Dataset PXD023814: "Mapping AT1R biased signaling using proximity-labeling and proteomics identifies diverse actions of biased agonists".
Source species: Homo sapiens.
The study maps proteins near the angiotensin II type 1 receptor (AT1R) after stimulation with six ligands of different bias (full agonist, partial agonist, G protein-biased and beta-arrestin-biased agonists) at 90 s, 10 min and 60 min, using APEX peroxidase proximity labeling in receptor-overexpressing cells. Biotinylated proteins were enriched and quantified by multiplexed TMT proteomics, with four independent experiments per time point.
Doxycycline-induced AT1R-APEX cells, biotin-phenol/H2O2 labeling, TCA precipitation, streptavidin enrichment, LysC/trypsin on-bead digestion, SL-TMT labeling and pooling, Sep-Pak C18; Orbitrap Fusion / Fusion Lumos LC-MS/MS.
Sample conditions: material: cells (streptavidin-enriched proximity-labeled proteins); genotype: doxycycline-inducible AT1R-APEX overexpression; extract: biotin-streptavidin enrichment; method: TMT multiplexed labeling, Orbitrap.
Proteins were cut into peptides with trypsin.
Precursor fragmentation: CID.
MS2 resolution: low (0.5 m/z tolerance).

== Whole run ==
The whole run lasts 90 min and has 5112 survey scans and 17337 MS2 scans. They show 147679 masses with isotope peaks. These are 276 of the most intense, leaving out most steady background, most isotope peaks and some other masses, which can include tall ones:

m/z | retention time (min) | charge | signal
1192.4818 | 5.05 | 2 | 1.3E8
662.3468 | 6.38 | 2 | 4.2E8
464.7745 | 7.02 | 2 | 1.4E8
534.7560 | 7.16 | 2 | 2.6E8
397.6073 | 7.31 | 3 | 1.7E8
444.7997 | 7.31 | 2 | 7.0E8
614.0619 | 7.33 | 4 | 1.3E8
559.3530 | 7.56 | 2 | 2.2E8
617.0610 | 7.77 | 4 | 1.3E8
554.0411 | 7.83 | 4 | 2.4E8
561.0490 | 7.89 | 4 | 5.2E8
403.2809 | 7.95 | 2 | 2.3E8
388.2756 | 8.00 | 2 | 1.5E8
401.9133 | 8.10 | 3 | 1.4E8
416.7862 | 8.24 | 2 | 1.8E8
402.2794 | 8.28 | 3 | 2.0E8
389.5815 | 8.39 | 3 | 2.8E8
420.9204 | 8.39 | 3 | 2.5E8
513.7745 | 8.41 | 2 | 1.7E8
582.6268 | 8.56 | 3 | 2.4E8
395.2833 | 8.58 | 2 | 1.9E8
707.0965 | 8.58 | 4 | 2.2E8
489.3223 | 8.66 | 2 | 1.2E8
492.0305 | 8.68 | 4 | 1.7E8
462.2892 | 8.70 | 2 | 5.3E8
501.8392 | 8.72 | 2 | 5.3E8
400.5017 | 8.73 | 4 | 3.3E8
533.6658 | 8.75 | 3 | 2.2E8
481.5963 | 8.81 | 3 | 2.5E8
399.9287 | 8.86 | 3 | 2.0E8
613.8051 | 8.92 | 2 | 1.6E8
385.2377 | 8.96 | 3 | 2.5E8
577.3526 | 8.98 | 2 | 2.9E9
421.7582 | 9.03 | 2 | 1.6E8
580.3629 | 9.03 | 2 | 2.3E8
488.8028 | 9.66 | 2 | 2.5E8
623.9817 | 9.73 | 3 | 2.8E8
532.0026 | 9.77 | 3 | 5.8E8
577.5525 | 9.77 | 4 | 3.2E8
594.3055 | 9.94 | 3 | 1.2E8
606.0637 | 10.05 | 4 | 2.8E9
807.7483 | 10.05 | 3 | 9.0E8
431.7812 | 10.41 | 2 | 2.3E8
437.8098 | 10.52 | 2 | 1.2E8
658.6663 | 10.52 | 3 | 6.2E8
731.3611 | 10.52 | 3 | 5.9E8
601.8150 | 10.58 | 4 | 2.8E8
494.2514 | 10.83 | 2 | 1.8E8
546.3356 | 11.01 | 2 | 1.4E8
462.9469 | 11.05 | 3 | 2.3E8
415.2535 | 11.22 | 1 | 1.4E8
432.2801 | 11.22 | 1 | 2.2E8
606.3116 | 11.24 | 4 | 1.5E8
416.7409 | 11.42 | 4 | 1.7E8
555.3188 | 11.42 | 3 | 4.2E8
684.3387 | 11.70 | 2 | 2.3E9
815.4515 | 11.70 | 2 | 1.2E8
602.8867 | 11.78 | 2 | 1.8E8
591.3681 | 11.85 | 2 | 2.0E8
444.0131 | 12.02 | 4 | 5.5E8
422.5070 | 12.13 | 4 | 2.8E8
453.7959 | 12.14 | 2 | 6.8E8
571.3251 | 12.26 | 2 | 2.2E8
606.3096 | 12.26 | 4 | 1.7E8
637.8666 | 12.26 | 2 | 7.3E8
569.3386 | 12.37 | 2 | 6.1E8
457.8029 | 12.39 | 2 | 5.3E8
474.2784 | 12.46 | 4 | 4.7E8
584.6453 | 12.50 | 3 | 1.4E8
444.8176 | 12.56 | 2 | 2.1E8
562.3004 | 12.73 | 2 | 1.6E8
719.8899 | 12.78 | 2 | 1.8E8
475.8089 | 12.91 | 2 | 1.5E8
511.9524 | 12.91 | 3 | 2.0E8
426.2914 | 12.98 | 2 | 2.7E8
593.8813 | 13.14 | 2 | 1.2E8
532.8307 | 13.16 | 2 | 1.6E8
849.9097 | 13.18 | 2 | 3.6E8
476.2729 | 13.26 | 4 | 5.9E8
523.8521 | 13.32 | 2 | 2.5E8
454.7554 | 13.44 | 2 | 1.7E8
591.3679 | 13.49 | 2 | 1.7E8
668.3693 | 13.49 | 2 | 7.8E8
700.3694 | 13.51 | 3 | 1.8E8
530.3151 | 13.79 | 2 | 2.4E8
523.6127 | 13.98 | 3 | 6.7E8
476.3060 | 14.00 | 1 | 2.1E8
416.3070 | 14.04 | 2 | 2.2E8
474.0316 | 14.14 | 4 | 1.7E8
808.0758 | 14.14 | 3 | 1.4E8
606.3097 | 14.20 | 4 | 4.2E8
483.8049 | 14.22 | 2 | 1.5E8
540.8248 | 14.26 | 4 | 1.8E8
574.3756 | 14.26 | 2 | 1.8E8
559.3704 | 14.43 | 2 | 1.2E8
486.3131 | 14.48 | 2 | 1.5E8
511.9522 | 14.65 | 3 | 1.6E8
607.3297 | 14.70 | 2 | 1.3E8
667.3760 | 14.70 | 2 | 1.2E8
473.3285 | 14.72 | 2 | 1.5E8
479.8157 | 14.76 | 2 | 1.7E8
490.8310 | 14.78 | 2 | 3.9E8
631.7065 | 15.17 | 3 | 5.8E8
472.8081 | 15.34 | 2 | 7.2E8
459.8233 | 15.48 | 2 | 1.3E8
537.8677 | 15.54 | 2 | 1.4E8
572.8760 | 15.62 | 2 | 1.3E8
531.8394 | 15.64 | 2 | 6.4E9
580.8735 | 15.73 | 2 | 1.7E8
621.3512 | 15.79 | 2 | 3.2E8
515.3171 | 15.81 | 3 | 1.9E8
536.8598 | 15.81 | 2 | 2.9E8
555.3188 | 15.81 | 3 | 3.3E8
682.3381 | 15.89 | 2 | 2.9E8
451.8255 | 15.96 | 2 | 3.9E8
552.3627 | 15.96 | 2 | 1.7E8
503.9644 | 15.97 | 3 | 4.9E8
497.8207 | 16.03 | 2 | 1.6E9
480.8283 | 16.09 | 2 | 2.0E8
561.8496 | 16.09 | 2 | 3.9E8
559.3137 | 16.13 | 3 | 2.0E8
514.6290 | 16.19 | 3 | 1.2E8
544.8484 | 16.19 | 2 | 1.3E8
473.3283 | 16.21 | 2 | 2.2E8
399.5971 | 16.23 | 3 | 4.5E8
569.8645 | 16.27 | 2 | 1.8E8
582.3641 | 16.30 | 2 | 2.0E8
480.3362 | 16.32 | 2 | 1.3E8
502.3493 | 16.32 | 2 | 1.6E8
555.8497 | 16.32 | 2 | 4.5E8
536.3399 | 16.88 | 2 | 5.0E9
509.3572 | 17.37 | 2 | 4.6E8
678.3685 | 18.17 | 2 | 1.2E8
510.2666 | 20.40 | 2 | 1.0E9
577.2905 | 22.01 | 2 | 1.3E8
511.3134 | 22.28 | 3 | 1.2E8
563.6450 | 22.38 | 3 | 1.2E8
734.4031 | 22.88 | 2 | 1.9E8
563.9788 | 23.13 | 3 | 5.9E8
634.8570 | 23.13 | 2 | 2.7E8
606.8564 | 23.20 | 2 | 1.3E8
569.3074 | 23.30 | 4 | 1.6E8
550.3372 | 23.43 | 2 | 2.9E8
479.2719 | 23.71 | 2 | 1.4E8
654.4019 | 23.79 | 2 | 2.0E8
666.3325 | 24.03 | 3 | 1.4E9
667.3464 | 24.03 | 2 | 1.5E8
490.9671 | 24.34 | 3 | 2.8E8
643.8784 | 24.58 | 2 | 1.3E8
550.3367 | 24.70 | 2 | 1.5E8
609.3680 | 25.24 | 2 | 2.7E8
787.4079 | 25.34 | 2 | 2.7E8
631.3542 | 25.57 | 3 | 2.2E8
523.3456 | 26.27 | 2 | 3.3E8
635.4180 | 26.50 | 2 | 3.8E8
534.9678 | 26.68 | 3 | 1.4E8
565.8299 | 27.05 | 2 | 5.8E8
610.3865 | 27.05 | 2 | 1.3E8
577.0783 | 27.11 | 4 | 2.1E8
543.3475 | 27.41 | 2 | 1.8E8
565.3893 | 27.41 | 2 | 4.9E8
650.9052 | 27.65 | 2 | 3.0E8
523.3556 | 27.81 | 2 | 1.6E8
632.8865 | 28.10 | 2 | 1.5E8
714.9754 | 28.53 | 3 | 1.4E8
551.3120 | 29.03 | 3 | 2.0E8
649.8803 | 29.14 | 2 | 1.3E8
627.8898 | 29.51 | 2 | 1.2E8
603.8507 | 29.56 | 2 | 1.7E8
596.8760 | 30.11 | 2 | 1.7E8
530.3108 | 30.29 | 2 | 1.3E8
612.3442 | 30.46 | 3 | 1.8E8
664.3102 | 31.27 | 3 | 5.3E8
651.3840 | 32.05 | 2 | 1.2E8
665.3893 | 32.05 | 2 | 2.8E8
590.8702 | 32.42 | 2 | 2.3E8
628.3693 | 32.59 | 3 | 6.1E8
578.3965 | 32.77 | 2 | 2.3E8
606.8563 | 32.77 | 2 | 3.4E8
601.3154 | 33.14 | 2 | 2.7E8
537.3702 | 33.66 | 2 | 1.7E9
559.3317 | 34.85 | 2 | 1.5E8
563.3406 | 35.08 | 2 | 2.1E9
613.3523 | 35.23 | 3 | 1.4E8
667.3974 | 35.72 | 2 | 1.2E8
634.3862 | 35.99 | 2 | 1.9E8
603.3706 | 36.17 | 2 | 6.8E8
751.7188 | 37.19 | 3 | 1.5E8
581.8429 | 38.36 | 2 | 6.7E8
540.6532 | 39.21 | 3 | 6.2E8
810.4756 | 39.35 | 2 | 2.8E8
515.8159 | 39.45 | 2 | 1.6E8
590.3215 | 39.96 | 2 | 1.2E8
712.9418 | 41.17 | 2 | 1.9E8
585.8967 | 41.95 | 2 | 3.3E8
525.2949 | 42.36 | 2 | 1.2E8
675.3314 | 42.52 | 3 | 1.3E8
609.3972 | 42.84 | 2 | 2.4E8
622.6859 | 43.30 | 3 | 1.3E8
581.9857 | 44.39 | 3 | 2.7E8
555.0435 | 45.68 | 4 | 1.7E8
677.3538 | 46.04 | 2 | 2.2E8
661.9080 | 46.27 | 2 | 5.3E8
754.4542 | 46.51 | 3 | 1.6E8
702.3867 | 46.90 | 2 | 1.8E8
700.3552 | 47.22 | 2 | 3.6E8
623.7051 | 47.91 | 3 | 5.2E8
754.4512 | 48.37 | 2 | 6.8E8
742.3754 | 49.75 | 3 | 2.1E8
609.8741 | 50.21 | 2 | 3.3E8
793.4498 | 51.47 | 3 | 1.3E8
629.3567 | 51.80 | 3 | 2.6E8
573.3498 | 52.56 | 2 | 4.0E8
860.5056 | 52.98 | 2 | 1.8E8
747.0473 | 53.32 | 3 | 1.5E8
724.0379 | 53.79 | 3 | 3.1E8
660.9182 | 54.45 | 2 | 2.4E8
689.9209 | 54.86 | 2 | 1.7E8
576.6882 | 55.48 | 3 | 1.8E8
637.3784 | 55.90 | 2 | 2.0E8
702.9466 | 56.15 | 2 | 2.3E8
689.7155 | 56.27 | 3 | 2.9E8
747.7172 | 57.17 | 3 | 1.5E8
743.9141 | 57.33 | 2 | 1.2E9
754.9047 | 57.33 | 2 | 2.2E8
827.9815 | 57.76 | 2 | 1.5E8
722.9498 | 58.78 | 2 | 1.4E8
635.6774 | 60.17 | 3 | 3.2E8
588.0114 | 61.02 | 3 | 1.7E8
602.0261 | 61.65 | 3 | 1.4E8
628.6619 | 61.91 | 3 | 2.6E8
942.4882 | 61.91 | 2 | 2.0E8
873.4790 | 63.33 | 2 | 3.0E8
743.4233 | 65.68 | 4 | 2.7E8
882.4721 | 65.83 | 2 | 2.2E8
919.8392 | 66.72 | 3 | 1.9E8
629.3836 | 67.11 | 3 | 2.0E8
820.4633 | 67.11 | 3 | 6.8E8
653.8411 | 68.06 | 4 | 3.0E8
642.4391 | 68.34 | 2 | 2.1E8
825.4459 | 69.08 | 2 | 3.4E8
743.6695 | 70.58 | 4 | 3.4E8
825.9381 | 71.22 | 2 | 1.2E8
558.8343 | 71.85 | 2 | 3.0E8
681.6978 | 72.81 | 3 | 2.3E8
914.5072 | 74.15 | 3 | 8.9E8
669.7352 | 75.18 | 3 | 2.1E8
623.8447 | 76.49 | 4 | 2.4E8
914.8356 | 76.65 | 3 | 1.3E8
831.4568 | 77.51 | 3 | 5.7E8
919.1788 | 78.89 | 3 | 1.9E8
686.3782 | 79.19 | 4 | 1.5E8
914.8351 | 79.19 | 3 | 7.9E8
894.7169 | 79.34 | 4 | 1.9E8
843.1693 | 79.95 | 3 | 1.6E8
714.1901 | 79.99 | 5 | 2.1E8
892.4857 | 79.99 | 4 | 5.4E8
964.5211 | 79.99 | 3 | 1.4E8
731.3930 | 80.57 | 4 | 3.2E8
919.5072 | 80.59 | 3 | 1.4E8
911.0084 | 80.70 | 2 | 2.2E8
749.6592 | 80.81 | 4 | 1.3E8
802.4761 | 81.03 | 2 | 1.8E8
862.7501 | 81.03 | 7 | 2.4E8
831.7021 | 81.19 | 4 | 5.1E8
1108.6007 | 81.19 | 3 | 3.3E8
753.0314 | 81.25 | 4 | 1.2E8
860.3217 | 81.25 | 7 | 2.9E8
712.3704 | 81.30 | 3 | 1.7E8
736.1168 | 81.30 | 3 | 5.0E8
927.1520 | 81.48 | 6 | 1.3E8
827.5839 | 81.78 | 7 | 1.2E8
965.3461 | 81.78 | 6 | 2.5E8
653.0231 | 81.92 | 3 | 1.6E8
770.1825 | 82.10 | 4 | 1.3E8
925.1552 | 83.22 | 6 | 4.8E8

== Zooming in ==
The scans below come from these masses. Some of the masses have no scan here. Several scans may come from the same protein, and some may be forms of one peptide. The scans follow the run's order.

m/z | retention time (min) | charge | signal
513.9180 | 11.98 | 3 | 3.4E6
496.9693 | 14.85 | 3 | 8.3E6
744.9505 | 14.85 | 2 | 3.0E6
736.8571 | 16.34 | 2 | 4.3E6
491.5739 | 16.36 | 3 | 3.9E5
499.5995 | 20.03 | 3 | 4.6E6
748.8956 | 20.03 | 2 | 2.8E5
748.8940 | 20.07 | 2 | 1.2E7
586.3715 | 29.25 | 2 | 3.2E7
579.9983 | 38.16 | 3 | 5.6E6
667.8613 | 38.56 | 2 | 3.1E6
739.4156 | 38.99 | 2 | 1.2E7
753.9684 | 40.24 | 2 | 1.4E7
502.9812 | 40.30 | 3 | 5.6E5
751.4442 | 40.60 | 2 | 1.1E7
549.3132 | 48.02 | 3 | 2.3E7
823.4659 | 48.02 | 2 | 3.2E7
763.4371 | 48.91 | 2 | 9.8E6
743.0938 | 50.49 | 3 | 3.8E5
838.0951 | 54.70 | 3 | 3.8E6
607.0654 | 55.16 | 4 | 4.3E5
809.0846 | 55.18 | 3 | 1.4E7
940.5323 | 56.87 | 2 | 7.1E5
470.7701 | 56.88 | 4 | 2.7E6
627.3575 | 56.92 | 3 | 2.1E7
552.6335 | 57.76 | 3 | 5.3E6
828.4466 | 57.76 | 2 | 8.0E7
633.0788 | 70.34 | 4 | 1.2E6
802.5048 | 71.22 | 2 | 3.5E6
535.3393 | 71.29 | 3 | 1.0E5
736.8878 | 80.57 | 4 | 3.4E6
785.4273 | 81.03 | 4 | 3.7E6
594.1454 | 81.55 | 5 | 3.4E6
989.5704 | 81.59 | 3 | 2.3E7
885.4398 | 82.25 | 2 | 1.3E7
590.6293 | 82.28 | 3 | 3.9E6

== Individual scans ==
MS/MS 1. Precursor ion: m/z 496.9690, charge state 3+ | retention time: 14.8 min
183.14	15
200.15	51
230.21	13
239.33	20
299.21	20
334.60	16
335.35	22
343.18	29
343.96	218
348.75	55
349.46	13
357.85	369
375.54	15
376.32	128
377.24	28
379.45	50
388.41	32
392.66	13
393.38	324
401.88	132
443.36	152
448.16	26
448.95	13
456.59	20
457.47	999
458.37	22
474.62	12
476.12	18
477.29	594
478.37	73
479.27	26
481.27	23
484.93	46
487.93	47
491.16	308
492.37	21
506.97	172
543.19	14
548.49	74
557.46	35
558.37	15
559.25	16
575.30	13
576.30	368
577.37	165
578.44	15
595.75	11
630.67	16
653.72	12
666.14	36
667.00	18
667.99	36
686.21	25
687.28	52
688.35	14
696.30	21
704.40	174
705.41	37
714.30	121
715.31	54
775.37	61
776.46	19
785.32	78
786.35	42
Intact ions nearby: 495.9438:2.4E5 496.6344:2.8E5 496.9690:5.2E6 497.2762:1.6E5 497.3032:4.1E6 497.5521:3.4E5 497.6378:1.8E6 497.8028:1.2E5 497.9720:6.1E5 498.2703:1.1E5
Annotated peaks:
376.32 → y1
477.29 → y2
576.30 → y3
704.40 → y4
775.37 → y5
388.41 → y5^2
343.18 → b1
714.30 → b4
357.85 → b4^2
785.32 → b5
393.38 → b5^2
457.47 → b6^2
506.97 → b7^2
557.46 → b8^2
696.30 → b4-H2O
491.16 → precursor-H2O^3
377.24 → y1 M+1
478.37 → y2 M+1
705.41 → y4 M+1
715.31 → b4 M+1
776.46 → y5 M+1
786.35 → b5 M+1
Rank 1: (+229.16)-IFSHAQVTK(+229.16) [almost certain, 99%]
Protein: Acetyl-CoA carboxylase 1 (ACACA, Q13085)

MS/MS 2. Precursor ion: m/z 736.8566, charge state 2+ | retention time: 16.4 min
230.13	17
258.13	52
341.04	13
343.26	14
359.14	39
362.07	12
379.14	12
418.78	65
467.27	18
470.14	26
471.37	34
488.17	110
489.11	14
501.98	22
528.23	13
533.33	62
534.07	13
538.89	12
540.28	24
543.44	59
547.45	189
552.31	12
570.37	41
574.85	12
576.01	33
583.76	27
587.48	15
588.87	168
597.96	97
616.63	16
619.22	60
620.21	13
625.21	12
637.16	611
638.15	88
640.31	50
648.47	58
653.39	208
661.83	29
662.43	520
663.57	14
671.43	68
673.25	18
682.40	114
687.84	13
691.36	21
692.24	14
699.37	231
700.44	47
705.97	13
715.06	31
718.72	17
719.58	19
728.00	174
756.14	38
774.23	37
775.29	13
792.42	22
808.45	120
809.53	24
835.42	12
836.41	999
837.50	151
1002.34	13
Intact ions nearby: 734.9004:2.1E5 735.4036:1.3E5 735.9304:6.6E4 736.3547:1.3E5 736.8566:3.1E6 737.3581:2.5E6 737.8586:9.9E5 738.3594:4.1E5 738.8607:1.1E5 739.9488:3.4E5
Annotated peaks:
540.28 → y4
637.16 → y5
774.23 → y6
471.37 → b2
570.37 → b3
699.37 → b4
836.41 → b5
547.45 → b7^2
597.96 → b8^2
662.43 → b9^2
619.22 → y5-H2O
756.14 → y6-H2O
682.40 → b4-NH3
588.87 → b8-H2O^2
653.39 → b9-H2O^2
671.43 → a4
808.45 → a5
728.00 → precursor-H2O^2
620.21 → y5-H2O M+1
638.15 → y5 M+1
700.44 → b4 M+1
775.29 → y6 M+1
837.50 → b5 M+1
Rank 1: (+229.16)-LQVEHPC(+57.02)TEM [almost certain, 99%]
Protein: Acetyl-CoA carboxylase 1 (ACACA, Q13085) (or a close relative)

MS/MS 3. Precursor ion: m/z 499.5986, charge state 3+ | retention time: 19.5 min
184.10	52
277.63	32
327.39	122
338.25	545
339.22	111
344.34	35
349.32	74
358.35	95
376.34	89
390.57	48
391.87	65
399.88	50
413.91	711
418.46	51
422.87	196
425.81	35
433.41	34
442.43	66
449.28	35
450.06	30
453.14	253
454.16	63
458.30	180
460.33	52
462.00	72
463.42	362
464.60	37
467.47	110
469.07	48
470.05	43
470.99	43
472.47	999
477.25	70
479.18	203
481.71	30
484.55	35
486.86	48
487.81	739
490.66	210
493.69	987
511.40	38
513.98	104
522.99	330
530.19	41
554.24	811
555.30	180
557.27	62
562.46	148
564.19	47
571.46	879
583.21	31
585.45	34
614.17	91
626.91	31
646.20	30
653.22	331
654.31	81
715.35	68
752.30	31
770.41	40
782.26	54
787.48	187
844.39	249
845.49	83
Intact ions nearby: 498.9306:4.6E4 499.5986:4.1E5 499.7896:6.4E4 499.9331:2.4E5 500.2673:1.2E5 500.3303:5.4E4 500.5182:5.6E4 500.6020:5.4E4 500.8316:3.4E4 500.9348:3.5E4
Annotated peaks:
338.25 → y2
453.14 → y3
554.24 → y4
653.22 → y5
327.39 → y5^2
782.26 → y6
458.30 → b2
557.27 → b3
614.17 → b4
715.35 → b5
358.35 → b5^2
844.39 → b6
422.87 → b6^2
472.47 → b7^2
522.99 → b8^2
413.91 → b6-H2O^2
463.42 → b7-H2O^2
513.98 → b8-H2O^2
571.46 → b9-H2O^2
493.69 → precursor-H2O^3
454.16 → y3 M+1
555.30 → y4 M+1
654.31 → y5 M+1
845.49 → b6 M+1
Rank 1: (+229.16)-VEVGTEVTDYR [almost certain, 99%]
Protein: Acetyl-CoA carboxylase 1 (ACACA, Q13085)

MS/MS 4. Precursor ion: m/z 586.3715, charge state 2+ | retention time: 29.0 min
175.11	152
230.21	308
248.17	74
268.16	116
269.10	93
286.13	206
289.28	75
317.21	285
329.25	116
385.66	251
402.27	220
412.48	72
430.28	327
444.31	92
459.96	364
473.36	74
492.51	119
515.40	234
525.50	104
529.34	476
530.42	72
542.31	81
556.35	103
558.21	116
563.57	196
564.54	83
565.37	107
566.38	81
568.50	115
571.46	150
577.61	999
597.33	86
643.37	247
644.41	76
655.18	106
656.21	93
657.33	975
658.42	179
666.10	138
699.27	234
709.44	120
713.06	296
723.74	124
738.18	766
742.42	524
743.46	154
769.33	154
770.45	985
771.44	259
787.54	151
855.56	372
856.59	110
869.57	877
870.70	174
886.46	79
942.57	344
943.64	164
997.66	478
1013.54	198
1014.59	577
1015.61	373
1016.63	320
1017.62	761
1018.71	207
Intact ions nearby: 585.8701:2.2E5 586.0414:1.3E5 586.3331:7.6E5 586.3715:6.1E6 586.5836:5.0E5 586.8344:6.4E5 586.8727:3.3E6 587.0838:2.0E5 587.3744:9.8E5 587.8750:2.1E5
Annotated peaks:
175.11 → y1
515.40 → y4
643.37 → y5
742.42 → y6
855.56 → y7
317.21 → b1
430.28 → b2
529.34 → b3
657.33 → b4
770.45 → b5
869.57 → b6
997.66 → b7
286.13 → y2-NH3
289.28 → a1
402.27 → y3 or a2
577.61 → precursor-H2O^2
530.42 → b3 M+1
644.41 → y5 M+1
658.42 → b4 M+1
743.46 → y6 M+1
771.44 → b5 M+1
856.59 → y7 M+1
870.70 → b6 M+1
Rank 1: (+229.16)-SIVQLVQR [almost certain, 99%]
Protein: Acetyl-CoA carboxylase 1 (ACACA, Q13085) (or a close relative)

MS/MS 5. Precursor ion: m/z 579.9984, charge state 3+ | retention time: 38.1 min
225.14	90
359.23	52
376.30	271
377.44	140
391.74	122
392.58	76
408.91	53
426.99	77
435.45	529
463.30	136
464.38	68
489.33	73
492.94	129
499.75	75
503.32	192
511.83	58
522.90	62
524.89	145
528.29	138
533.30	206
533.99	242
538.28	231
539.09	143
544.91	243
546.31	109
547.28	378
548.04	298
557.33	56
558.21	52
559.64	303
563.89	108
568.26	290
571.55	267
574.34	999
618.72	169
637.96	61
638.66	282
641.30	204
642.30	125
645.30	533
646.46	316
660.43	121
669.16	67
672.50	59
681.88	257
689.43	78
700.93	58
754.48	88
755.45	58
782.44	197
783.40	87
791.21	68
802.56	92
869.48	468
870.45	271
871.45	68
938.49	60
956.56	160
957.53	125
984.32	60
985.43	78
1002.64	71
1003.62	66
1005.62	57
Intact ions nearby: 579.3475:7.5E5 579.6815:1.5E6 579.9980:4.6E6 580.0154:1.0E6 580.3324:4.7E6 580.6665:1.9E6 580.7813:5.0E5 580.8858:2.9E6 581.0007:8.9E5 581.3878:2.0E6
Annotated peaks:
503.32 → y4
574.34 → y5
645.30 → y6
782.44 → y7
391.74 → y7^2
869.48 → y8
435.45 → y8^2
492.94 → y9^2
528.29 → b3
641.30 → b4
754.48 → b5
956.56 → b7
547.28 → b8^2
618.72 → b10^2
557.33 → y5-NH3
689.43 → y13-H2O^2
538.28 → b8-H2O^2
783.40 → y7 M+1
870.45 → y8 M+1
957.53 → b7 M+1
Rank 1: (+229.16)-IANILDSHAATLNR [almost certain, 99%]
Protein: Acetyl-CoA carboxylase 1 (ACACA, Q13085)

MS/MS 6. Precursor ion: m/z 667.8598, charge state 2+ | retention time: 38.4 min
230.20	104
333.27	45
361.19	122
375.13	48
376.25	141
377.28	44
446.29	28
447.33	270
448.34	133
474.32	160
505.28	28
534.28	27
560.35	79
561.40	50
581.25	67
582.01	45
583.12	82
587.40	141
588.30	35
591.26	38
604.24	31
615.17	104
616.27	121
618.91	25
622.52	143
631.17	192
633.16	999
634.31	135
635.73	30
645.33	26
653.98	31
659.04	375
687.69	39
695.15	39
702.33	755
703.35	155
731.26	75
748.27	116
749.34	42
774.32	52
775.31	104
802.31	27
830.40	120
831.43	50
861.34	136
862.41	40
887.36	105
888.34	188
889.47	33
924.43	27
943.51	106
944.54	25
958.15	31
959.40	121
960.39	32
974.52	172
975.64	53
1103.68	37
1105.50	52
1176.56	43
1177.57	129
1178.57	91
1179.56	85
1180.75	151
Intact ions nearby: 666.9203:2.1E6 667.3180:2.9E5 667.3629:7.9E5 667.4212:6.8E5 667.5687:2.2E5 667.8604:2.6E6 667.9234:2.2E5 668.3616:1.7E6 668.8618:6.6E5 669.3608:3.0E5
Annotated peaks:
505.28 → y4
633.16 → y5
748.27 → y6
861.34 → y7
974.52 → y8
361.19 → b1
474.32 → b2
587.40 → b3
702.33 → b4
830.40 → b5
943.51 → b6
1103.68 → b7
375.13 → y3-NH3
616.27 → y5-NH3
731.26 → y6-NH3
333.27 → a1
446.29 → a2
659.04 → precursor-H2O^2
588.30 → b3 M+1
634.31 → y5 M+1
703.35 → b4 M+1
749.34 → y6 M+1
831.43 → b5 M+1
862.41 → y7 M+1
944.54 → b6 M+1
975.64 → y8 M+1
Rank 1: (+229.16)-MLIDQLC(+57.02)GR [almost certain, 99%]
Protein: Acetyl-CoA carboxylase 1 (ACACA, Q13085)

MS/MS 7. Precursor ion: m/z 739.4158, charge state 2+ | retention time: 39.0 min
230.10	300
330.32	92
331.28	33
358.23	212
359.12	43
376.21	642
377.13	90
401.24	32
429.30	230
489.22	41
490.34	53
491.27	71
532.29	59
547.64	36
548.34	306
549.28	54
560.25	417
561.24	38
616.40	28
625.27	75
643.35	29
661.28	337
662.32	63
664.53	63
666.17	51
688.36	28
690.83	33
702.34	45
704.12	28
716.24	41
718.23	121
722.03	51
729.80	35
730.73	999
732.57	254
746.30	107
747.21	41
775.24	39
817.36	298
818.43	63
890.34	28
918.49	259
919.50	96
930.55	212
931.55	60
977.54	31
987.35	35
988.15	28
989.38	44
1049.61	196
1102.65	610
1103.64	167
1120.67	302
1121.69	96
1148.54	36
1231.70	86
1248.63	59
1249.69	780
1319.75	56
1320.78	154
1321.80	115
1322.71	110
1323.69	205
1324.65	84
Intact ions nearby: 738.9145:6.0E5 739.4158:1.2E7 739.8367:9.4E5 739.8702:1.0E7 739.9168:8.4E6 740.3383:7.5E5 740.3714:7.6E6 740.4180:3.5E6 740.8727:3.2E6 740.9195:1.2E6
Annotated peaks:
376.21 → y1
491.27 → y2
548.34 → y3
661.28 → y4
732.57 → y5
918.49 → y6
1049.61 → y7
1120.67 → y8
358.23 → b1
429.30 → b2
560.25 → b3
746.30 → b4
817.36 → b5
930.55 → b6
987.35 → b7
1102.65 → b8
643.35 → y4-H2O
330.32 → a1
401.24 → a2
532.29 → a3
730.73 → precursor-H2O^2
359.12 → b1 M+1
377.13 → y1 M+1
549.28 → y3 M+1
561.24 → b3 M+1
662.32 → y4 M+1
747.21 → b4 M+1
818.43 → b5 M+1
919.50 → y6 M+1
931.55 → b6 M+1
1103.64 → b8 M+1
1121.69 → y8 M+1
Rank 1: (+229.16)-QAMWALGDK(+229.16) [almost certain, 99%]
Protein: Acetyl-CoA carboxylase 1 (ACACA, Q13085)

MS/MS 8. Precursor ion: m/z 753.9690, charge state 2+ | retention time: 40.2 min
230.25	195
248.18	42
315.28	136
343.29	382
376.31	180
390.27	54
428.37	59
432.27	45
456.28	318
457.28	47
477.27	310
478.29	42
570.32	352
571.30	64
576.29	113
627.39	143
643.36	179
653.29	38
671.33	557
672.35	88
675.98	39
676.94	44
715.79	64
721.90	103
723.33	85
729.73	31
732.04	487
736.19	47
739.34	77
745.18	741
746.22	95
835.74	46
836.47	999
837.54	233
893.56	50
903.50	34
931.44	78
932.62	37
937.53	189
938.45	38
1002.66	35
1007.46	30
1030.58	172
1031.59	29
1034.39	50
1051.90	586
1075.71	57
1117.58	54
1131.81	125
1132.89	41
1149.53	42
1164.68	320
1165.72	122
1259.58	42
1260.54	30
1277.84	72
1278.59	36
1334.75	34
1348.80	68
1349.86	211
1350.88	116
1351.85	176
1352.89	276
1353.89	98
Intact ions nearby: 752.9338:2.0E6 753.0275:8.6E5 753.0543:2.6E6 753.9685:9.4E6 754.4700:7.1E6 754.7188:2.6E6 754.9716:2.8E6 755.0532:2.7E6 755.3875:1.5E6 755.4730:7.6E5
Annotated peaks:
376.31 → y1
477.27 → y2
576.29 → y3
739.34 → y4
836.47 → y5
937.53 → y6
1164.68 → y8
343.29 → b1
456.28 → b2
570.32 → b3
671.33 → b4
931.44 → b6
1030.58 → b7
1131.81 → b8
653.29 → b4-H2O
315.28 → a1
428.37 → a2
643.36 → a4
903.50 → a6
1002.66 → a7
745.18 → precursor-H2O^2
457.28 → b2 M+1
478.29 → y2 M+1
571.30 → b3 M+1
672.35 → b4 M+1
837.54 → y5 M+1
932.62 → b6 M+1
938.45 → y6 M+1
1031.59 → b7 M+1
1132.89 → b8 M+1
1165.72 → y8 M+1
Rank 1: (+229.16)-LINTPYVTK(+229.16) [almost certain, 99%]
Protein: Acetyl-CoA carboxylase 1 (ACACA, Q13085) (or a close relative)

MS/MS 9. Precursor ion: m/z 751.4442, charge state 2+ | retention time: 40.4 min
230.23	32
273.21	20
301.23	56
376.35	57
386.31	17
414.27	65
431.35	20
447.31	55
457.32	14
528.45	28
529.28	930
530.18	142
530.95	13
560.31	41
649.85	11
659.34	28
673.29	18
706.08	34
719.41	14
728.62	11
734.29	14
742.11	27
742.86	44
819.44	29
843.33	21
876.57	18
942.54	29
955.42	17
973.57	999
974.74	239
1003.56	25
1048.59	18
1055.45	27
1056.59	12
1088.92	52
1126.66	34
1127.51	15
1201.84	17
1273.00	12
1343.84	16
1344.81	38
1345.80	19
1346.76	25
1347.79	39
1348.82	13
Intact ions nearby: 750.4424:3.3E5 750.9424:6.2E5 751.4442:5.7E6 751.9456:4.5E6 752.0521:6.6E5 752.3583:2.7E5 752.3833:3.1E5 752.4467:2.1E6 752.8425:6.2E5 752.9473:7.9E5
Annotated peaks:
376.35 → y1
447.31 → y2
560.31 → y3
659.34 → y4
819.44 → y5
973.57 → y7
301.23 → b1
414.27 → b2
529.28 → b3
843.33 → b6
942.54 → b7
1055.45 → b8
1126.66 → b9
530.18 → b3 M+1
974.74 → y7 M+1
1056.59 → b8 M+1
1127.51 → b9 M+1
Rank 1: (+229.16)-ALDPGC(+57.02)VLAK(+229.16) [almost certain, 99%]
Protein: Acetyl-CoA carboxylase 1 (ACACA, Q13085)

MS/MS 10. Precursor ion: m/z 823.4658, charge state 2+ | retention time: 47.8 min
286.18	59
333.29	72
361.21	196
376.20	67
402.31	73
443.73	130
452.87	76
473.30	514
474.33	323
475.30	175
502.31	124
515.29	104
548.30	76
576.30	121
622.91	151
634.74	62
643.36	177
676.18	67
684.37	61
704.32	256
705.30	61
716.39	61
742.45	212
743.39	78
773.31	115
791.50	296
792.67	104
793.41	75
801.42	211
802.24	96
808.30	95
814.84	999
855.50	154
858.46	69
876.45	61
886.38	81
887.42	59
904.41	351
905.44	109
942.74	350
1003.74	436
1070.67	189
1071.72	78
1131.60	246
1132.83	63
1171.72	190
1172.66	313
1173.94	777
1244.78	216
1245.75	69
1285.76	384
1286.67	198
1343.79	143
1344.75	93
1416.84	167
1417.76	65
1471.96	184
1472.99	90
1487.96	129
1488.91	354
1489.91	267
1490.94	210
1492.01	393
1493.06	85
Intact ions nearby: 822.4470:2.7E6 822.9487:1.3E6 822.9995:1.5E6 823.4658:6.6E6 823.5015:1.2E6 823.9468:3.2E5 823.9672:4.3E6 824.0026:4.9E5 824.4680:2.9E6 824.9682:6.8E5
Against scan 4, this peptide measures about 474.19 Da heavier. Shared peaks include that scan's y4, y5, y6 and y7. Moved by the same mass: that scan's b1 to 791.50 (b5 here), b2 to 904.41 (b6 here), b3 to 1003.74 (b7 here), b4 to 1131.60 (b8 here), b5 to 1244.78 (b9 here).
Annotated peaks:
402.31 → y3
515.29 → y4
643.36 → y5
742.45 → y6
855.50 → y7
942.74 → y8
1070.67 → y9
1171.72 → y10
1285.76 → y11
361.21 → b1
576.30 → b3
704.32 → b4
791.50 → b5
904.41 → b6
1003.74 → b7
1131.60 → b8
1244.78 → b9
1343.79 → b10
1471.96 → b11
286.18 → y2-NH3
773.31 → b5-H2O
886.38 → b6-H2O
333.29 → a1
548.30 → a3
876.45 → a6
814.84 → precursor-H2O^2
705.30 → b4 M+1
743.39 → y6 M+1
792.67 → b5 M+1
905.44 → b6 M+1
1071.72 → y9 M+1
1245.75 → b9 M+1
1286.67 → y11 M+1
1344.75 → b10 M+1
1472.99 → b11 M+1
Rank 1: (+229.16)-MNTQSIVQLVQR [almost certain, 99%]
Protein: Acetyl-CoA carboxylase 1 (ACACA, Q13085)

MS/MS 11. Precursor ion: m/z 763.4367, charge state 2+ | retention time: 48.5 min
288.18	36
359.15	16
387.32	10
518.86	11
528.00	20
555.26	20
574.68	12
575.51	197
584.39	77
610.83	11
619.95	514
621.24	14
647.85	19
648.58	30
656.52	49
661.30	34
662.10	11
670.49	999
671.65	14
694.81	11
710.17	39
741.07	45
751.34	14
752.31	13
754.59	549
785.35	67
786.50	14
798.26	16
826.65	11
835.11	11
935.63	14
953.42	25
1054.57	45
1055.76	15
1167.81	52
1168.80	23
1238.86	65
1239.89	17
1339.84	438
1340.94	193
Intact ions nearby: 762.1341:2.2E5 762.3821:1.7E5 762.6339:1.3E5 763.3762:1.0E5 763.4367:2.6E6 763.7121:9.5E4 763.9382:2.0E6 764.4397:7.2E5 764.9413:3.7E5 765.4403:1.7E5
Annotated peaks:
288.18 → y3
359.15 → y4
785.35 → b5
953.42 → b7
1054.57 → b8
1167.81 → b9
1238.86 → b10
1339.84 → b11
555.26 → y6-H2O
754.59 → precursor-H2O^2
786.50 → b5 M+1
1055.76 → b8 M+1
1168.80 → b9 M+1
1239.89 → b10 M+1
1340.94 → b11 M+1
Rank 1: (+229.16)-IIEEAPATIATPA [almost certain, 99%]
Protein: Acetyl-CoA carboxylase 1 (ACACA, Q13085)

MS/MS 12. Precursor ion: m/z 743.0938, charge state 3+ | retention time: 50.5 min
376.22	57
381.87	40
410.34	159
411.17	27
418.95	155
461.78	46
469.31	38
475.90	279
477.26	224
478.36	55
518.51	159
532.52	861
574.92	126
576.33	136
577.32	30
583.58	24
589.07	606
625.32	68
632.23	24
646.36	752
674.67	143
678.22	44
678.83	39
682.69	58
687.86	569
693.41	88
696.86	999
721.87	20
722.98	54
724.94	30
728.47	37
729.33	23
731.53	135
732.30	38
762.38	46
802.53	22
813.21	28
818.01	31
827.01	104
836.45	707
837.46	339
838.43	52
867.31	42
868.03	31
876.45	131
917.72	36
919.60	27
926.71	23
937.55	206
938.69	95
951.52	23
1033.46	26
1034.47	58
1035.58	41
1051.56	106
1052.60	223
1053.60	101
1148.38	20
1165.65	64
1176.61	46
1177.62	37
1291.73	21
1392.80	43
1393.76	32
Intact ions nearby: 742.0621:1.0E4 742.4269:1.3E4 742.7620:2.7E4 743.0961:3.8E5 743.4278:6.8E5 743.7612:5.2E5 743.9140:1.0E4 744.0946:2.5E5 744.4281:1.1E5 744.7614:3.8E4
Against scan 8, this peptide measures about 720.34 Da heavier. Shared peaks include that scan's y1, y2, y3, y5 and y6. Shifted by that mass: scan 8's b2 to 1176.61 (b9 here).
Annotated peaks:
376.22 → y1
477.26 → y2
576.33 → y3
836.45 → y5
418.95 → y5^2
937.55 → y6
469.31 → y6^2
1051.56 → y7
625.32 → b4
762.38 → b5
381.87 → b5^2
410.34 → b6^2
475.90 → b7^2
532.52 → b8^2
1176.61 → b9
589.07 → b9^2
646.36 → b10^2
696.86 → b11^2
876.45 → b14^2
1033.46 → y7-H2O
687.86 → b11-H2O^2 or b11-NH3^2
478.36 → y2 M+1
577.32 → y3 M+1
837.46 → y5 M+1
938.69 → y6 M+1
1177.62 → b9 M+1
Rank 1: (+229.16)-QGPLHGMLINTPYVTK(+229.16) [almost certain, 99%]
Protein: Acetyl-CoA carboxylase 1 (ACACA, Q13085)

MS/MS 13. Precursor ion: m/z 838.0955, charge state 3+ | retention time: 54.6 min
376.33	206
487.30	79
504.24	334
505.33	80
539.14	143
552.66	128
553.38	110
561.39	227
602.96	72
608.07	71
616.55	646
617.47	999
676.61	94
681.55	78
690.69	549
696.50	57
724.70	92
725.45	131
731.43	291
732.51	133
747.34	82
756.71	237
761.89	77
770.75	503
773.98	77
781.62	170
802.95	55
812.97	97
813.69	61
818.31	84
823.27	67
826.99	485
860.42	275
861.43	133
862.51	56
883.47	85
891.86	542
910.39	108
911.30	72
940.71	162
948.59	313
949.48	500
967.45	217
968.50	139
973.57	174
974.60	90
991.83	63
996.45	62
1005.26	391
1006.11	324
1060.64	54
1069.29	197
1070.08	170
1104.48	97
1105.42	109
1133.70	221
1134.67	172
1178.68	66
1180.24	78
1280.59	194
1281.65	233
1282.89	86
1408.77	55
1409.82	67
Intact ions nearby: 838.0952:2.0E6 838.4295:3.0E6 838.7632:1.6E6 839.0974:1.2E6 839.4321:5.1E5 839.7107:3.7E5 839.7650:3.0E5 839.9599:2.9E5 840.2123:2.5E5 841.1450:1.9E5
Annotated peaks:
376.33 → y1
504.24 → y2
617.47 → y3
731.43 → y4
860.42 → y5
973.57 → y6
1133.70 → y7
1280.59 → y8
1408.77 → y9
883.47 → y12^2
747.34 → b5
910.39 → b6
967.45 → b7
1104.48 → b8
552.66 → b8^2
690.69 → b10^2
770.75 → b11^2
826.99 → b12^2
891.86 → b13^2
948.59 → b14^2
1005.26 → b15^2
1069.29 → b16^2
681.55 → b10-H2O^2
616.55 → b9^2 or b4
505.33 → y2 M+1
732.51 → y4 M+1
861.43 → y5 M+1
911.30 → b6 M+1
968.50 → b7 M+1
974.60 → y6 M+1
1134.67 → y7 M+1
Rank 1: (+229.16)-SAIDMYGHQFC(+57.02)IENLQK(+229.16) [almost certain, 99%]
Protein: Acetyl-CoA carboxylase 1 (ACACA, Q13085)

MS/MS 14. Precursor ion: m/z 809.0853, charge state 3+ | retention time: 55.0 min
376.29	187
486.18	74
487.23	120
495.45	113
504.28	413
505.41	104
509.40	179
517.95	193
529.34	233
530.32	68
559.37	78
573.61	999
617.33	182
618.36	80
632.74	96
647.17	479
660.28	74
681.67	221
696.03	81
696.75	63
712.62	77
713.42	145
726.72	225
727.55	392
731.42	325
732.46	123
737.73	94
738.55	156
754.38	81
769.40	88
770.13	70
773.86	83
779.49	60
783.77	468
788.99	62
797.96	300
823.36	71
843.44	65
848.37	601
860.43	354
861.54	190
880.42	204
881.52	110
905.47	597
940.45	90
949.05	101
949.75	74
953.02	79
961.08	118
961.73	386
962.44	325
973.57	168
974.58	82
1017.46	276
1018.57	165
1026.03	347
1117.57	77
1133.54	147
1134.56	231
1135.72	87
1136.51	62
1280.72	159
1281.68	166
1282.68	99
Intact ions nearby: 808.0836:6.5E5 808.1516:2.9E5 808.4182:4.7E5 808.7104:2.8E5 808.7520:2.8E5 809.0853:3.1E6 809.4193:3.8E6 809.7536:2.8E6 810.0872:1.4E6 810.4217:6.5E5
Relative to scan 13, the neutral mass is about 87.03 Da lighter. Shared peaks include that scan's y1, y2, y3, y4, y5, y6, y7 and y8. Moved by the same mass, divided by the ion's charge: scan 13's b5 to 660.28 (b4 here), b6 to 823.36 (b5 here), b7 to 880.42 (b6 here), b8 to 1017.46 (b7 here), b8^2 to 509.40 (b7^2 here).
Annotated peaks:
376.29 → y1
504.28 → y2
617.33 → y3
731.42 → y4
860.43 → y5
973.57 → y6
1133.54 → y7
1280.72 → y8
773.86 → y10^2
949.05 → y13^2
529.34 → b3
660.28 → b4
823.36 → b5
880.42 → b6
1017.46 → b7
509.40 → b7^2
573.61 → b8^2
647.17 → b9^2
726.72 → b10^2
783.77 → b11^2
848.37 → b12^2
961.73 → b14^2
713.42 → y4-H2O
843.44 → y5-NH3
696.03 → y9-H2O^2
487.23 → y2-NH3 or y6^2
505.41 → y2 M+1
530.32 → b3 M+1
618.36 → y3 M+1
732.46 → y4 M+1
861.54 → y5 M+1
881.52 → b6 M+1
974.58 → y6 M+1
1018.57 → b7 M+1
Rank 1: (+229.16)-AIDMYGHQFC(+57.02)IENLQK(+229.16) [almost certain, 99%]
Protein: Acetyl-CoA carboxylase 1 (ACACA, Q13085)

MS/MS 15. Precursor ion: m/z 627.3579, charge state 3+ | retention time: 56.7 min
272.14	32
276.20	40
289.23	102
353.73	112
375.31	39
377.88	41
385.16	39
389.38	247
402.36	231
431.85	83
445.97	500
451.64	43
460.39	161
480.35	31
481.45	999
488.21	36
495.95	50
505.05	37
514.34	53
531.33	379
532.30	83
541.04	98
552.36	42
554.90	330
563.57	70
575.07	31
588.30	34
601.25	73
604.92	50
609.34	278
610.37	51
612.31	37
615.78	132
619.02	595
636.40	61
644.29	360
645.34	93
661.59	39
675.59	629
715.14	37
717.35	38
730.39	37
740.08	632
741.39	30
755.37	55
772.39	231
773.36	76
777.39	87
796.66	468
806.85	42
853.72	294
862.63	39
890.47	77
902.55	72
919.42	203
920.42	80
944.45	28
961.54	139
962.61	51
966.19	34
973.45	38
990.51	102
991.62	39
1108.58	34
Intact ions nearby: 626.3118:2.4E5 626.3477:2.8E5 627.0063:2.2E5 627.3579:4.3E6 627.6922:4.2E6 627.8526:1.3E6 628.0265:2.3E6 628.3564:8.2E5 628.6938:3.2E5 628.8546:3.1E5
Annotated peaks:
289.23 → y2
402.36 → y3
531.33 → y4
644.29 → y5
772.39 → y6
919.42 → y7
460.39 → y7^2
990.51 → y8
495.95 → y8^2
552.36 → y9^2
636.40 → y11^2
480.35 → b2
609.34 → b3
353.73 → b4^2
777.39 → b5
389.38 → b5^2
890.47 → b6
445.97 → b6^2
961.54 → b7
481.45 → b7^2
1108.58 → b8
554.90 → b8^2
619.02 → b9^2
675.59 → b10^2
740.08 → b11^2
796.66 → b12^2
853.72 → b13^2
272.14 → y2-NH3
385.16 → y3-NH3
755.37 → y6-NH3
973.45 → y8-NH3
532.30 → y4 M+1
610.37 → b3 M+1
645.34 → y5 M+1
773.36 → y6 M+1
920.42 → y7 M+1
962.61 → b7 M+1
991.62 → y8 M+1
Rank 1: (+229.16)-HLEPALAFQLELNR [almost certain, 99%]
Protein: Acetyl-CoA carboxylase 1 (ACACA, Q13085) (or a close relative)

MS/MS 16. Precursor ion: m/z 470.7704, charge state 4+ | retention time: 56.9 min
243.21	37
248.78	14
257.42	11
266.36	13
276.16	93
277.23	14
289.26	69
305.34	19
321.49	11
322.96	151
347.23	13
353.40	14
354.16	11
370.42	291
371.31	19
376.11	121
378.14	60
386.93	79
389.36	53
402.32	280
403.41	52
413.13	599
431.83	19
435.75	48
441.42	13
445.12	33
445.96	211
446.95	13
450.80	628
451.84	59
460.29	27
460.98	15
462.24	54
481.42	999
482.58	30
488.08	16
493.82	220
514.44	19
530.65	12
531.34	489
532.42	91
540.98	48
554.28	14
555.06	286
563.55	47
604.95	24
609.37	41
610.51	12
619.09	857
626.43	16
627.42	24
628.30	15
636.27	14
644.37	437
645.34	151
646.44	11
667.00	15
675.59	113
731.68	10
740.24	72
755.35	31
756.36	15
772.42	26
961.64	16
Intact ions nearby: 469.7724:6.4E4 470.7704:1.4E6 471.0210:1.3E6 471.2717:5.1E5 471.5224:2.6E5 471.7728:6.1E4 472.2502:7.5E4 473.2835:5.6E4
The same neutral mass as scan 15, at another charge and at about the same time. Shared peaks include scan 15's b10^2, b11^2, y2, y3, y4, y5, y6 and y7^2.
Annotated peaks:
289.26 → y2
402.32 → y3
531.34 → y4
644.37 → y5
322.96 → y5^2
772.42 → y6
386.93 → y6^2
460.29 → y7^2
609.37 → b3
389.36 → b5^2
445.96 → b6^2
481.42 → b7^2
555.06 → b8^2
619.09 → b9^2
675.59 → b10^2
740.24 → b11^2
403.41 → y3 M+1
532.42 → y4 M+1
610.51 → b3 M+1
645.34 → y5 M+1
Rank 1: (+229.16)-HLEPALAFQLELNR [almost certain, 99%]
Protein: Acetyl-CoA carboxylase 1 (ACACA, Q13085) (or a close relative)

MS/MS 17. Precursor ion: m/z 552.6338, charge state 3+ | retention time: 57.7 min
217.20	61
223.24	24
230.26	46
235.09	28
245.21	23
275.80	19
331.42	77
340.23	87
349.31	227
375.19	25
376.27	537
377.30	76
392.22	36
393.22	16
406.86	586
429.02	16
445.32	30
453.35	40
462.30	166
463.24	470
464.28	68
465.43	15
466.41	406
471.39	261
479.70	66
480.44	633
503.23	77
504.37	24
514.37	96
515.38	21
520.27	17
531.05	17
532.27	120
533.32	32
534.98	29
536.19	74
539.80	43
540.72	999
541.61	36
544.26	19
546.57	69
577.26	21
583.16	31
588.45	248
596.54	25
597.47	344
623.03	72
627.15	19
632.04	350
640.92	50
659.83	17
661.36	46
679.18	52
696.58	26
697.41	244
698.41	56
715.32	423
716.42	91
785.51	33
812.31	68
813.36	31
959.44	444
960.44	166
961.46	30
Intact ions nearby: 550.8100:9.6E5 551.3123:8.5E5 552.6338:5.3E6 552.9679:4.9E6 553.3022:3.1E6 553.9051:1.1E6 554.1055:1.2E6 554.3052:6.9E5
Annotated peaks:
376.27 → y1
463.24 → y2
697.41 → y4
349.31 → y4^2
577.26 → y8^2
503.23 → b2
715.32 → b4
812.31 → b5
406.86 → b5^2
959.44 → b6
480.44 → b6^2
597.47 → b8^2
640.92 → b9^2
445.32 → y2-H2O
532.27 → y3-H2O
462.30 → y6-H2O^2
588.45 → b8-H2O^2
632.04 → b9-H2O^2
471.39 → y6^2 or b6-H2O^2
377.30 → y1 M+1
464.28 → y2 M+1
504.37 → b2 M+1
698.41 → y4 M+1
716.42 → b4 M+1
813.36 → b5 M+1
960.44 → b6 M+1
Rank 1: (+229.16)-C(+57.02)LPDPFFSSK(+229.16) [almost certain, 99%]
Protein: Acetyl-CoA carboxylase 1 (ACACA, Q13085)

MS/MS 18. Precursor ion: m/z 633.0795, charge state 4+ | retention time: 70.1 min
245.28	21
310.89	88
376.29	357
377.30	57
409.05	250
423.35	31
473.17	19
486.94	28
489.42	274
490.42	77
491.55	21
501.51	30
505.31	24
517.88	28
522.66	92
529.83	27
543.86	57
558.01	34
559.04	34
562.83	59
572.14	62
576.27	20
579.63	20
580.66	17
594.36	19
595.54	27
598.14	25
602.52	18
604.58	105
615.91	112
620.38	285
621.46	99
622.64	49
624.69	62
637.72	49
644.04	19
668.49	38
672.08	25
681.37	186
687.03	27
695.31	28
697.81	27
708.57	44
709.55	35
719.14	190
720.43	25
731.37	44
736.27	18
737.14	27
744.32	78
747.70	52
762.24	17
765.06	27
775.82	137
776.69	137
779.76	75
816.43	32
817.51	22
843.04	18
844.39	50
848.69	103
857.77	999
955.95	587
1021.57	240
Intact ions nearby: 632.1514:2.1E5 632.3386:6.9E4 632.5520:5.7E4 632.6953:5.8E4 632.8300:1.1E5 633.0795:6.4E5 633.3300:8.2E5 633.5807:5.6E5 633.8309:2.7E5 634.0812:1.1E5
Annotated peaks: no ion series assigned
Rank 1: no peptide assigned

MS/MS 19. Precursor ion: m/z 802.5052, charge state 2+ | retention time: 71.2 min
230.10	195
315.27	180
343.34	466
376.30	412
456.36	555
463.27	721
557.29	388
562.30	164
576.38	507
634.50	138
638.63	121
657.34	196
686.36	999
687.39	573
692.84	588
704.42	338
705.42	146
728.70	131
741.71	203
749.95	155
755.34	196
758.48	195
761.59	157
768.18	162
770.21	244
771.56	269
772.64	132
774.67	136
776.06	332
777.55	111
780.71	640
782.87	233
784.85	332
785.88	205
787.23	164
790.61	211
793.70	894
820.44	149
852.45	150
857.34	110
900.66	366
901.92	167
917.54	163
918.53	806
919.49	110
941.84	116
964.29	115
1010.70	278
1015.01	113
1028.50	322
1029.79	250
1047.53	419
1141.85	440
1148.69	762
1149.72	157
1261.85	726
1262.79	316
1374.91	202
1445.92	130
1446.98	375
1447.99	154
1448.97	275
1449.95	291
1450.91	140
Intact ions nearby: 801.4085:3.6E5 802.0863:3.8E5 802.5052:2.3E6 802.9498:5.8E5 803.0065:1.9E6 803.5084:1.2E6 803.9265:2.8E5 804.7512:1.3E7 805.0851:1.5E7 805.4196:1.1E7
Annotated peaks:
376.30 → y1
463.27 → y2
576.38 → y3
704.42 → y4
918.53 → y6
1047.53 → y7
1148.69 → y8
1261.85 → y9
343.34 → b1
456.36 → b2
557.29 → b3
686.36 → b4
900.66 → b6
1028.50 → b7
1141.85 → b8
1010.70 → b7-H2O
315.27 → a1
793.70 → precursor-H2O^2
687.39 → b4 M+1
705.42 → y4 M+1
919.49 → y6 M+1
1149.72 → y8 M+1
1262.79 → y9 M+1
Rank 1: (+229.16)-ILTELTQLSK(+229.16) [almost certain, 99%]
Protein: Acetyl-CoA carboxylase 1 (ACACA, Q13085)

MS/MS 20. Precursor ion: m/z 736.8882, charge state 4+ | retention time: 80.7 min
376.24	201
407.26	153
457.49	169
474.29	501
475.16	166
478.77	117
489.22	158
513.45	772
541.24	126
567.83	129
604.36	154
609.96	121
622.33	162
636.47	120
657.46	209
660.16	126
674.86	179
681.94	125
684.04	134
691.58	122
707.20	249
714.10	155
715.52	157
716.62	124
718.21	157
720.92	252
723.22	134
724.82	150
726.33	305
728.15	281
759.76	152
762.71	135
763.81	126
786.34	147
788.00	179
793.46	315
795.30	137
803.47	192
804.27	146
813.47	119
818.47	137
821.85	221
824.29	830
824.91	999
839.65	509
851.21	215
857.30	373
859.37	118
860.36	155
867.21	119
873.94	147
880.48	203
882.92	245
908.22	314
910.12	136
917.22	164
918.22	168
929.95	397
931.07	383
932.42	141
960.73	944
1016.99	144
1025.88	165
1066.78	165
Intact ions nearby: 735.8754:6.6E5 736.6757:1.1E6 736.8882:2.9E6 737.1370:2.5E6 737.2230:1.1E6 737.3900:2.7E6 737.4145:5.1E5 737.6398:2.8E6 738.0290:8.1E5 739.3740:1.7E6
Annotated peaks: no ion series assigned
Rank 1: not identified

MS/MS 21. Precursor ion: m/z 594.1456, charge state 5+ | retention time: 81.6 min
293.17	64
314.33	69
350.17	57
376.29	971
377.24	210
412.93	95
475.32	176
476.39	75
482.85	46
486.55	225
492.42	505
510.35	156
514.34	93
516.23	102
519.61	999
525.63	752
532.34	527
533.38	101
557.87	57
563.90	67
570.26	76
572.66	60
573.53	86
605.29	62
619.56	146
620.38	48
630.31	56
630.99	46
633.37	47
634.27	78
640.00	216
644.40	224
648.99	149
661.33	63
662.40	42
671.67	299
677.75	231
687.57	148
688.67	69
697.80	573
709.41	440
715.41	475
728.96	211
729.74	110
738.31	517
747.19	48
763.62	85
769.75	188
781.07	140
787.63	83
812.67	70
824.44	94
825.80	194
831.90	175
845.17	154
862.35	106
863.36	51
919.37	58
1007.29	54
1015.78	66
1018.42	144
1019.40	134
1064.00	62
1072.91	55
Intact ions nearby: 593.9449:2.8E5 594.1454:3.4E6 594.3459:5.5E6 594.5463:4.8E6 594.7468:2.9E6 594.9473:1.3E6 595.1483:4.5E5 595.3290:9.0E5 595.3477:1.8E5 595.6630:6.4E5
Annotated peaks:
376.29 → y1
475.32 → y2
532.34 → y3
661.33 → y4
824.44 → y5
412.93 → y5^2
640.00 → y9^2
697.80 → y10^2
747.19 → y11^2
1018.42 → y16^2
781.07 → y19^3
514.34 → b3
687.57 → b11^2
738.31 → b12^2
787.63 → b13^2
845.17 → b14^2
644.40 → y4-NH3
728.96 → b12-H2O^2
377.24 → y1 M+1
476.39 → y2 M+1
533.38 → y3 M+1
Rank 1: (+229.16)-GQVLPAHTLLNTVDVELIYEGVK(+229.16) [almost certain, 99%]
Protein: Acetyl-CoA carboxylase 1 (ACACA, Q13085)

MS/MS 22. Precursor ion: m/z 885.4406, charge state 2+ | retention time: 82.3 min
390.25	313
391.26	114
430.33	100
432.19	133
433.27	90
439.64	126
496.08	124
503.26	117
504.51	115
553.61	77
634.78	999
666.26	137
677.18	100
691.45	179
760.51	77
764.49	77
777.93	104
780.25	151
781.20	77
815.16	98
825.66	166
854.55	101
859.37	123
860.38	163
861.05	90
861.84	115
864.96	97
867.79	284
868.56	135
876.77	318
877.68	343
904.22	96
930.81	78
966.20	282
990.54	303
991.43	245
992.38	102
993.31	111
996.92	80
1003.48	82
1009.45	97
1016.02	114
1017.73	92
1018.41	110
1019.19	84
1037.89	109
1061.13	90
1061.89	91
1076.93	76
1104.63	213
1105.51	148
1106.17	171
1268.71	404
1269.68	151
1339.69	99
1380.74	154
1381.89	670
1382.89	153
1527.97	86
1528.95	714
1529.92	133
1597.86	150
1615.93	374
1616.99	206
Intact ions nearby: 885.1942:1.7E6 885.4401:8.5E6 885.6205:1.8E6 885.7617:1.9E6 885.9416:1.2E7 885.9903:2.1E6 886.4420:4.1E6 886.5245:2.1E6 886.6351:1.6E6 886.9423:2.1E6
Annotated peaks:
390.25 → y3
503.26 → y4
666.26 → y5
432.19 → b2
990.54 → b7
1104.63 → b8
1380.74 → b10
760.51 → b5-H2O
859.37 → b6-H2O
860.38 → b6-NH3
1597.86 → b12-NH3
876.77 → precursor-H2O^2
391.26 → y3 M+1
991.43 → b7 M+1
1105.51 → b8 M+1
Rank 1: (+229.16)-SDMNTVLNYIFSH [almost certain, 99%]
Protein: Acetyl-CoA carboxylase 1 (ACACA, Q13085)

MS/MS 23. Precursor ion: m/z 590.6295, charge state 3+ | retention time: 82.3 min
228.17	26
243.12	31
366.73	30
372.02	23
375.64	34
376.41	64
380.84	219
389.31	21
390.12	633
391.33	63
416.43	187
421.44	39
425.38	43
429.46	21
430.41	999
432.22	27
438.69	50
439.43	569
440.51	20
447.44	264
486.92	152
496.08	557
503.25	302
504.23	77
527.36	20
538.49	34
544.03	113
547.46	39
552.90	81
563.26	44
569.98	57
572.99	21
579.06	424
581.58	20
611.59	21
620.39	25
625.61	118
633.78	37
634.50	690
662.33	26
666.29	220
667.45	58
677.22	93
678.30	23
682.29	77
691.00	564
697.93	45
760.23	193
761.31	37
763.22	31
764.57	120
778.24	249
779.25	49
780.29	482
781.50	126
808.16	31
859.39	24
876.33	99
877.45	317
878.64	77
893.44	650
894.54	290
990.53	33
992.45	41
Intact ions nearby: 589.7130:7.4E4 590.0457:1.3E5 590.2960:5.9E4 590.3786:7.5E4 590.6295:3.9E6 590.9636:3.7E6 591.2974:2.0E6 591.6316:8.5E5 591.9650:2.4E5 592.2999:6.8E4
The same neutral mass as scan 22, in a different charge state and at about the same time. Recurring here: that scan's b2, b7, y3, y4 and y5.
Annotated peaks:
243.12 → y2
390.12 → y3
503.25 → y4
666.29 → y5
780.29 → y6
893.44 → y7
447.44 → y7^2
992.45 → y8
547.46 → y9^2
432.22 → b2
563.26 → b3
677.22 → b4
778.24 → b5
877.45 → b6
439.43 → b6^2
990.53 → b7
496.08 → b7^2
552.90 → b8^2
634.50 → b9^2
691.00 → b10^2
764.57 → b11^2
760.23 → b5-H2O
859.39 → b6-H2O
430.41 → b6-H2O^2
486.92 → b7-H2O^2
544.03 → b8-H2O^2
504.23 → y4 M+1
667.45 → y5 M+1
678.30 → b4 M+1
779.25 → b5 M+1
878.64 → b6 M+1
894.54 → y7 M+1
Rank 1: (+229.16)-SDMNTVLNYIFSH [almost certain, 99%]
Protein: Acetyl-CoA carboxylase 1 (ACACA, Q13085)

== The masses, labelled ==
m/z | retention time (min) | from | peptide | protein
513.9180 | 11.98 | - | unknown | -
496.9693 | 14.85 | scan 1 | (+229.16)-IFSHAQVTK(+229.16) | ACACA
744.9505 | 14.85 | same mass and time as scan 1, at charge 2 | (+229.16)-IFSHAQVTK(+229.16) | ACACA
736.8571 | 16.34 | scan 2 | (+229.16)-LQVEHPC(+57.02)TEM | ACACA (or a close relative)
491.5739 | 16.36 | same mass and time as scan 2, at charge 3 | (+229.16)-LQVEHPC(+57.02)TEM | ACACA (or a close relative)
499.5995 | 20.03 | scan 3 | (+229.16)-VEVGTEVTDYR | ACACA
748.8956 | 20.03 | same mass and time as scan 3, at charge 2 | (+229.16)-VEVGTEVTDYR | ACACA
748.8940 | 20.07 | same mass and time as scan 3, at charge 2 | (+229.16)-VEVGTEVTDYR | ACACA
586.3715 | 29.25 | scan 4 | (+229.16)-SIVQLVQR | ACACA (or a close relative)
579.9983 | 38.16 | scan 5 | (+229.16)-IANILDSHAATLNR | ACACA
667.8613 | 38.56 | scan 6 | (+229.16)-MLIDQLC(+57.02)GR | ACACA
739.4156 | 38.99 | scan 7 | (+229.16)-QAMWALGDK(+229.16) | ACACA
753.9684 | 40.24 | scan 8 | (+229.16)-LINTPYVTK(+229.16) | ACACA (or a close relative)
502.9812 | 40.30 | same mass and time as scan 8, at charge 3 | (+229.16)-LINTPYVTK(+229.16) | ACACA (or a close relative)
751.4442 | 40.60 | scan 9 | (+229.16)-ALDPGC(+57.02)VLAK(+229.16) | ACACA
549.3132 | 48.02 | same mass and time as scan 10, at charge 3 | (+229.16)-MNTQSIVQLVQR | ACACA
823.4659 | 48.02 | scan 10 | (+229.16)-MNTQSIVQLVQR | ACACA
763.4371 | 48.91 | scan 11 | (+229.16)-IIEEAPATIATPA | ACACA
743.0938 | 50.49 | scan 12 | (+229.16)-QGPLHGMLINTPYVTK(+229.16) | ACACA
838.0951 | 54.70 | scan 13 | (+229.16)-SAIDMYGHQFC(+57.02)IENLQK(+229.16) | ACACA
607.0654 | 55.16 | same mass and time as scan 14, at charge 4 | (+229.16)-AIDMYGHQFC(+57.02)IENLQK(+229.16) | ACACA
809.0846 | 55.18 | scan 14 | (+229.16)-AIDMYGHQFC(+57.02)IENLQK(+229.16) | ACACA
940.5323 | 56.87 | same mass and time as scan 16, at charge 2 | (+229.16)-HLEPALAFQLELNR | ACACA (or a close relative)
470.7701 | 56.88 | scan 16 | (+229.16)-HLEPALAFQLELNR | ACACA (or a close relative)
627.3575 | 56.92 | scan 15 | (+229.16)-HLEPALAFQLELNR | ACACA (or a close relative)
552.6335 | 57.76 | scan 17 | (+229.16)-C(+57.02)LPDPFFSSK(+229.16) | ACACA
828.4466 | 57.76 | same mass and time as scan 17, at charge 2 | (+229.16)-C(+57.02)LPDPFFSSK(+229.16) | ACACA
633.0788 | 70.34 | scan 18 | unknown | -
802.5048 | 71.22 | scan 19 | (+229.16)-ILTELTQLSK(+229.16) | ACACA
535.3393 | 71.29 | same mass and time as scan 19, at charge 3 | (+229.16)-ILTELTQLSK(+229.16) | ACACA
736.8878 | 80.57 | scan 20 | unknown | -
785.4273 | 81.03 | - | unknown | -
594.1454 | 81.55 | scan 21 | (+229.16)-GQVLPAHTLLNTVDVELIYEGVK(+229.16) | ACACA
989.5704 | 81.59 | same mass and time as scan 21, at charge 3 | (+229.16)-GQVLPAHTLLNTVDVELIYEGVK(+229.16) | ACACA
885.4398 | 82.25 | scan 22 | (+229.16)-SDMNTVLNYIFSH | ACACA
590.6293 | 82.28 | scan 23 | (+229.16)-SDMNTVLNYIFSH | ACACA

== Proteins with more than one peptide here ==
- Scans 1, 2, 3, 4, 5, 6, 7, 8, 9, 10, 11, 12, 13, 14, 15, 16, 17, 19, 21, 22 and 23: 19 peptides of Acetyl-CoA carboxylase 1 (ACACA, Q13085). These scans cover residues 235-243, 387-399, 442-451, 658-680, 808-817, 868-877, 941-954, 963-974, 1019-1036, 1043-1051, 1062-1071, 1106-1122, 1372-1385, 1410-1420 and 1565-1580 of its 2346 residues. 4 of the peptides could also come from a close relative.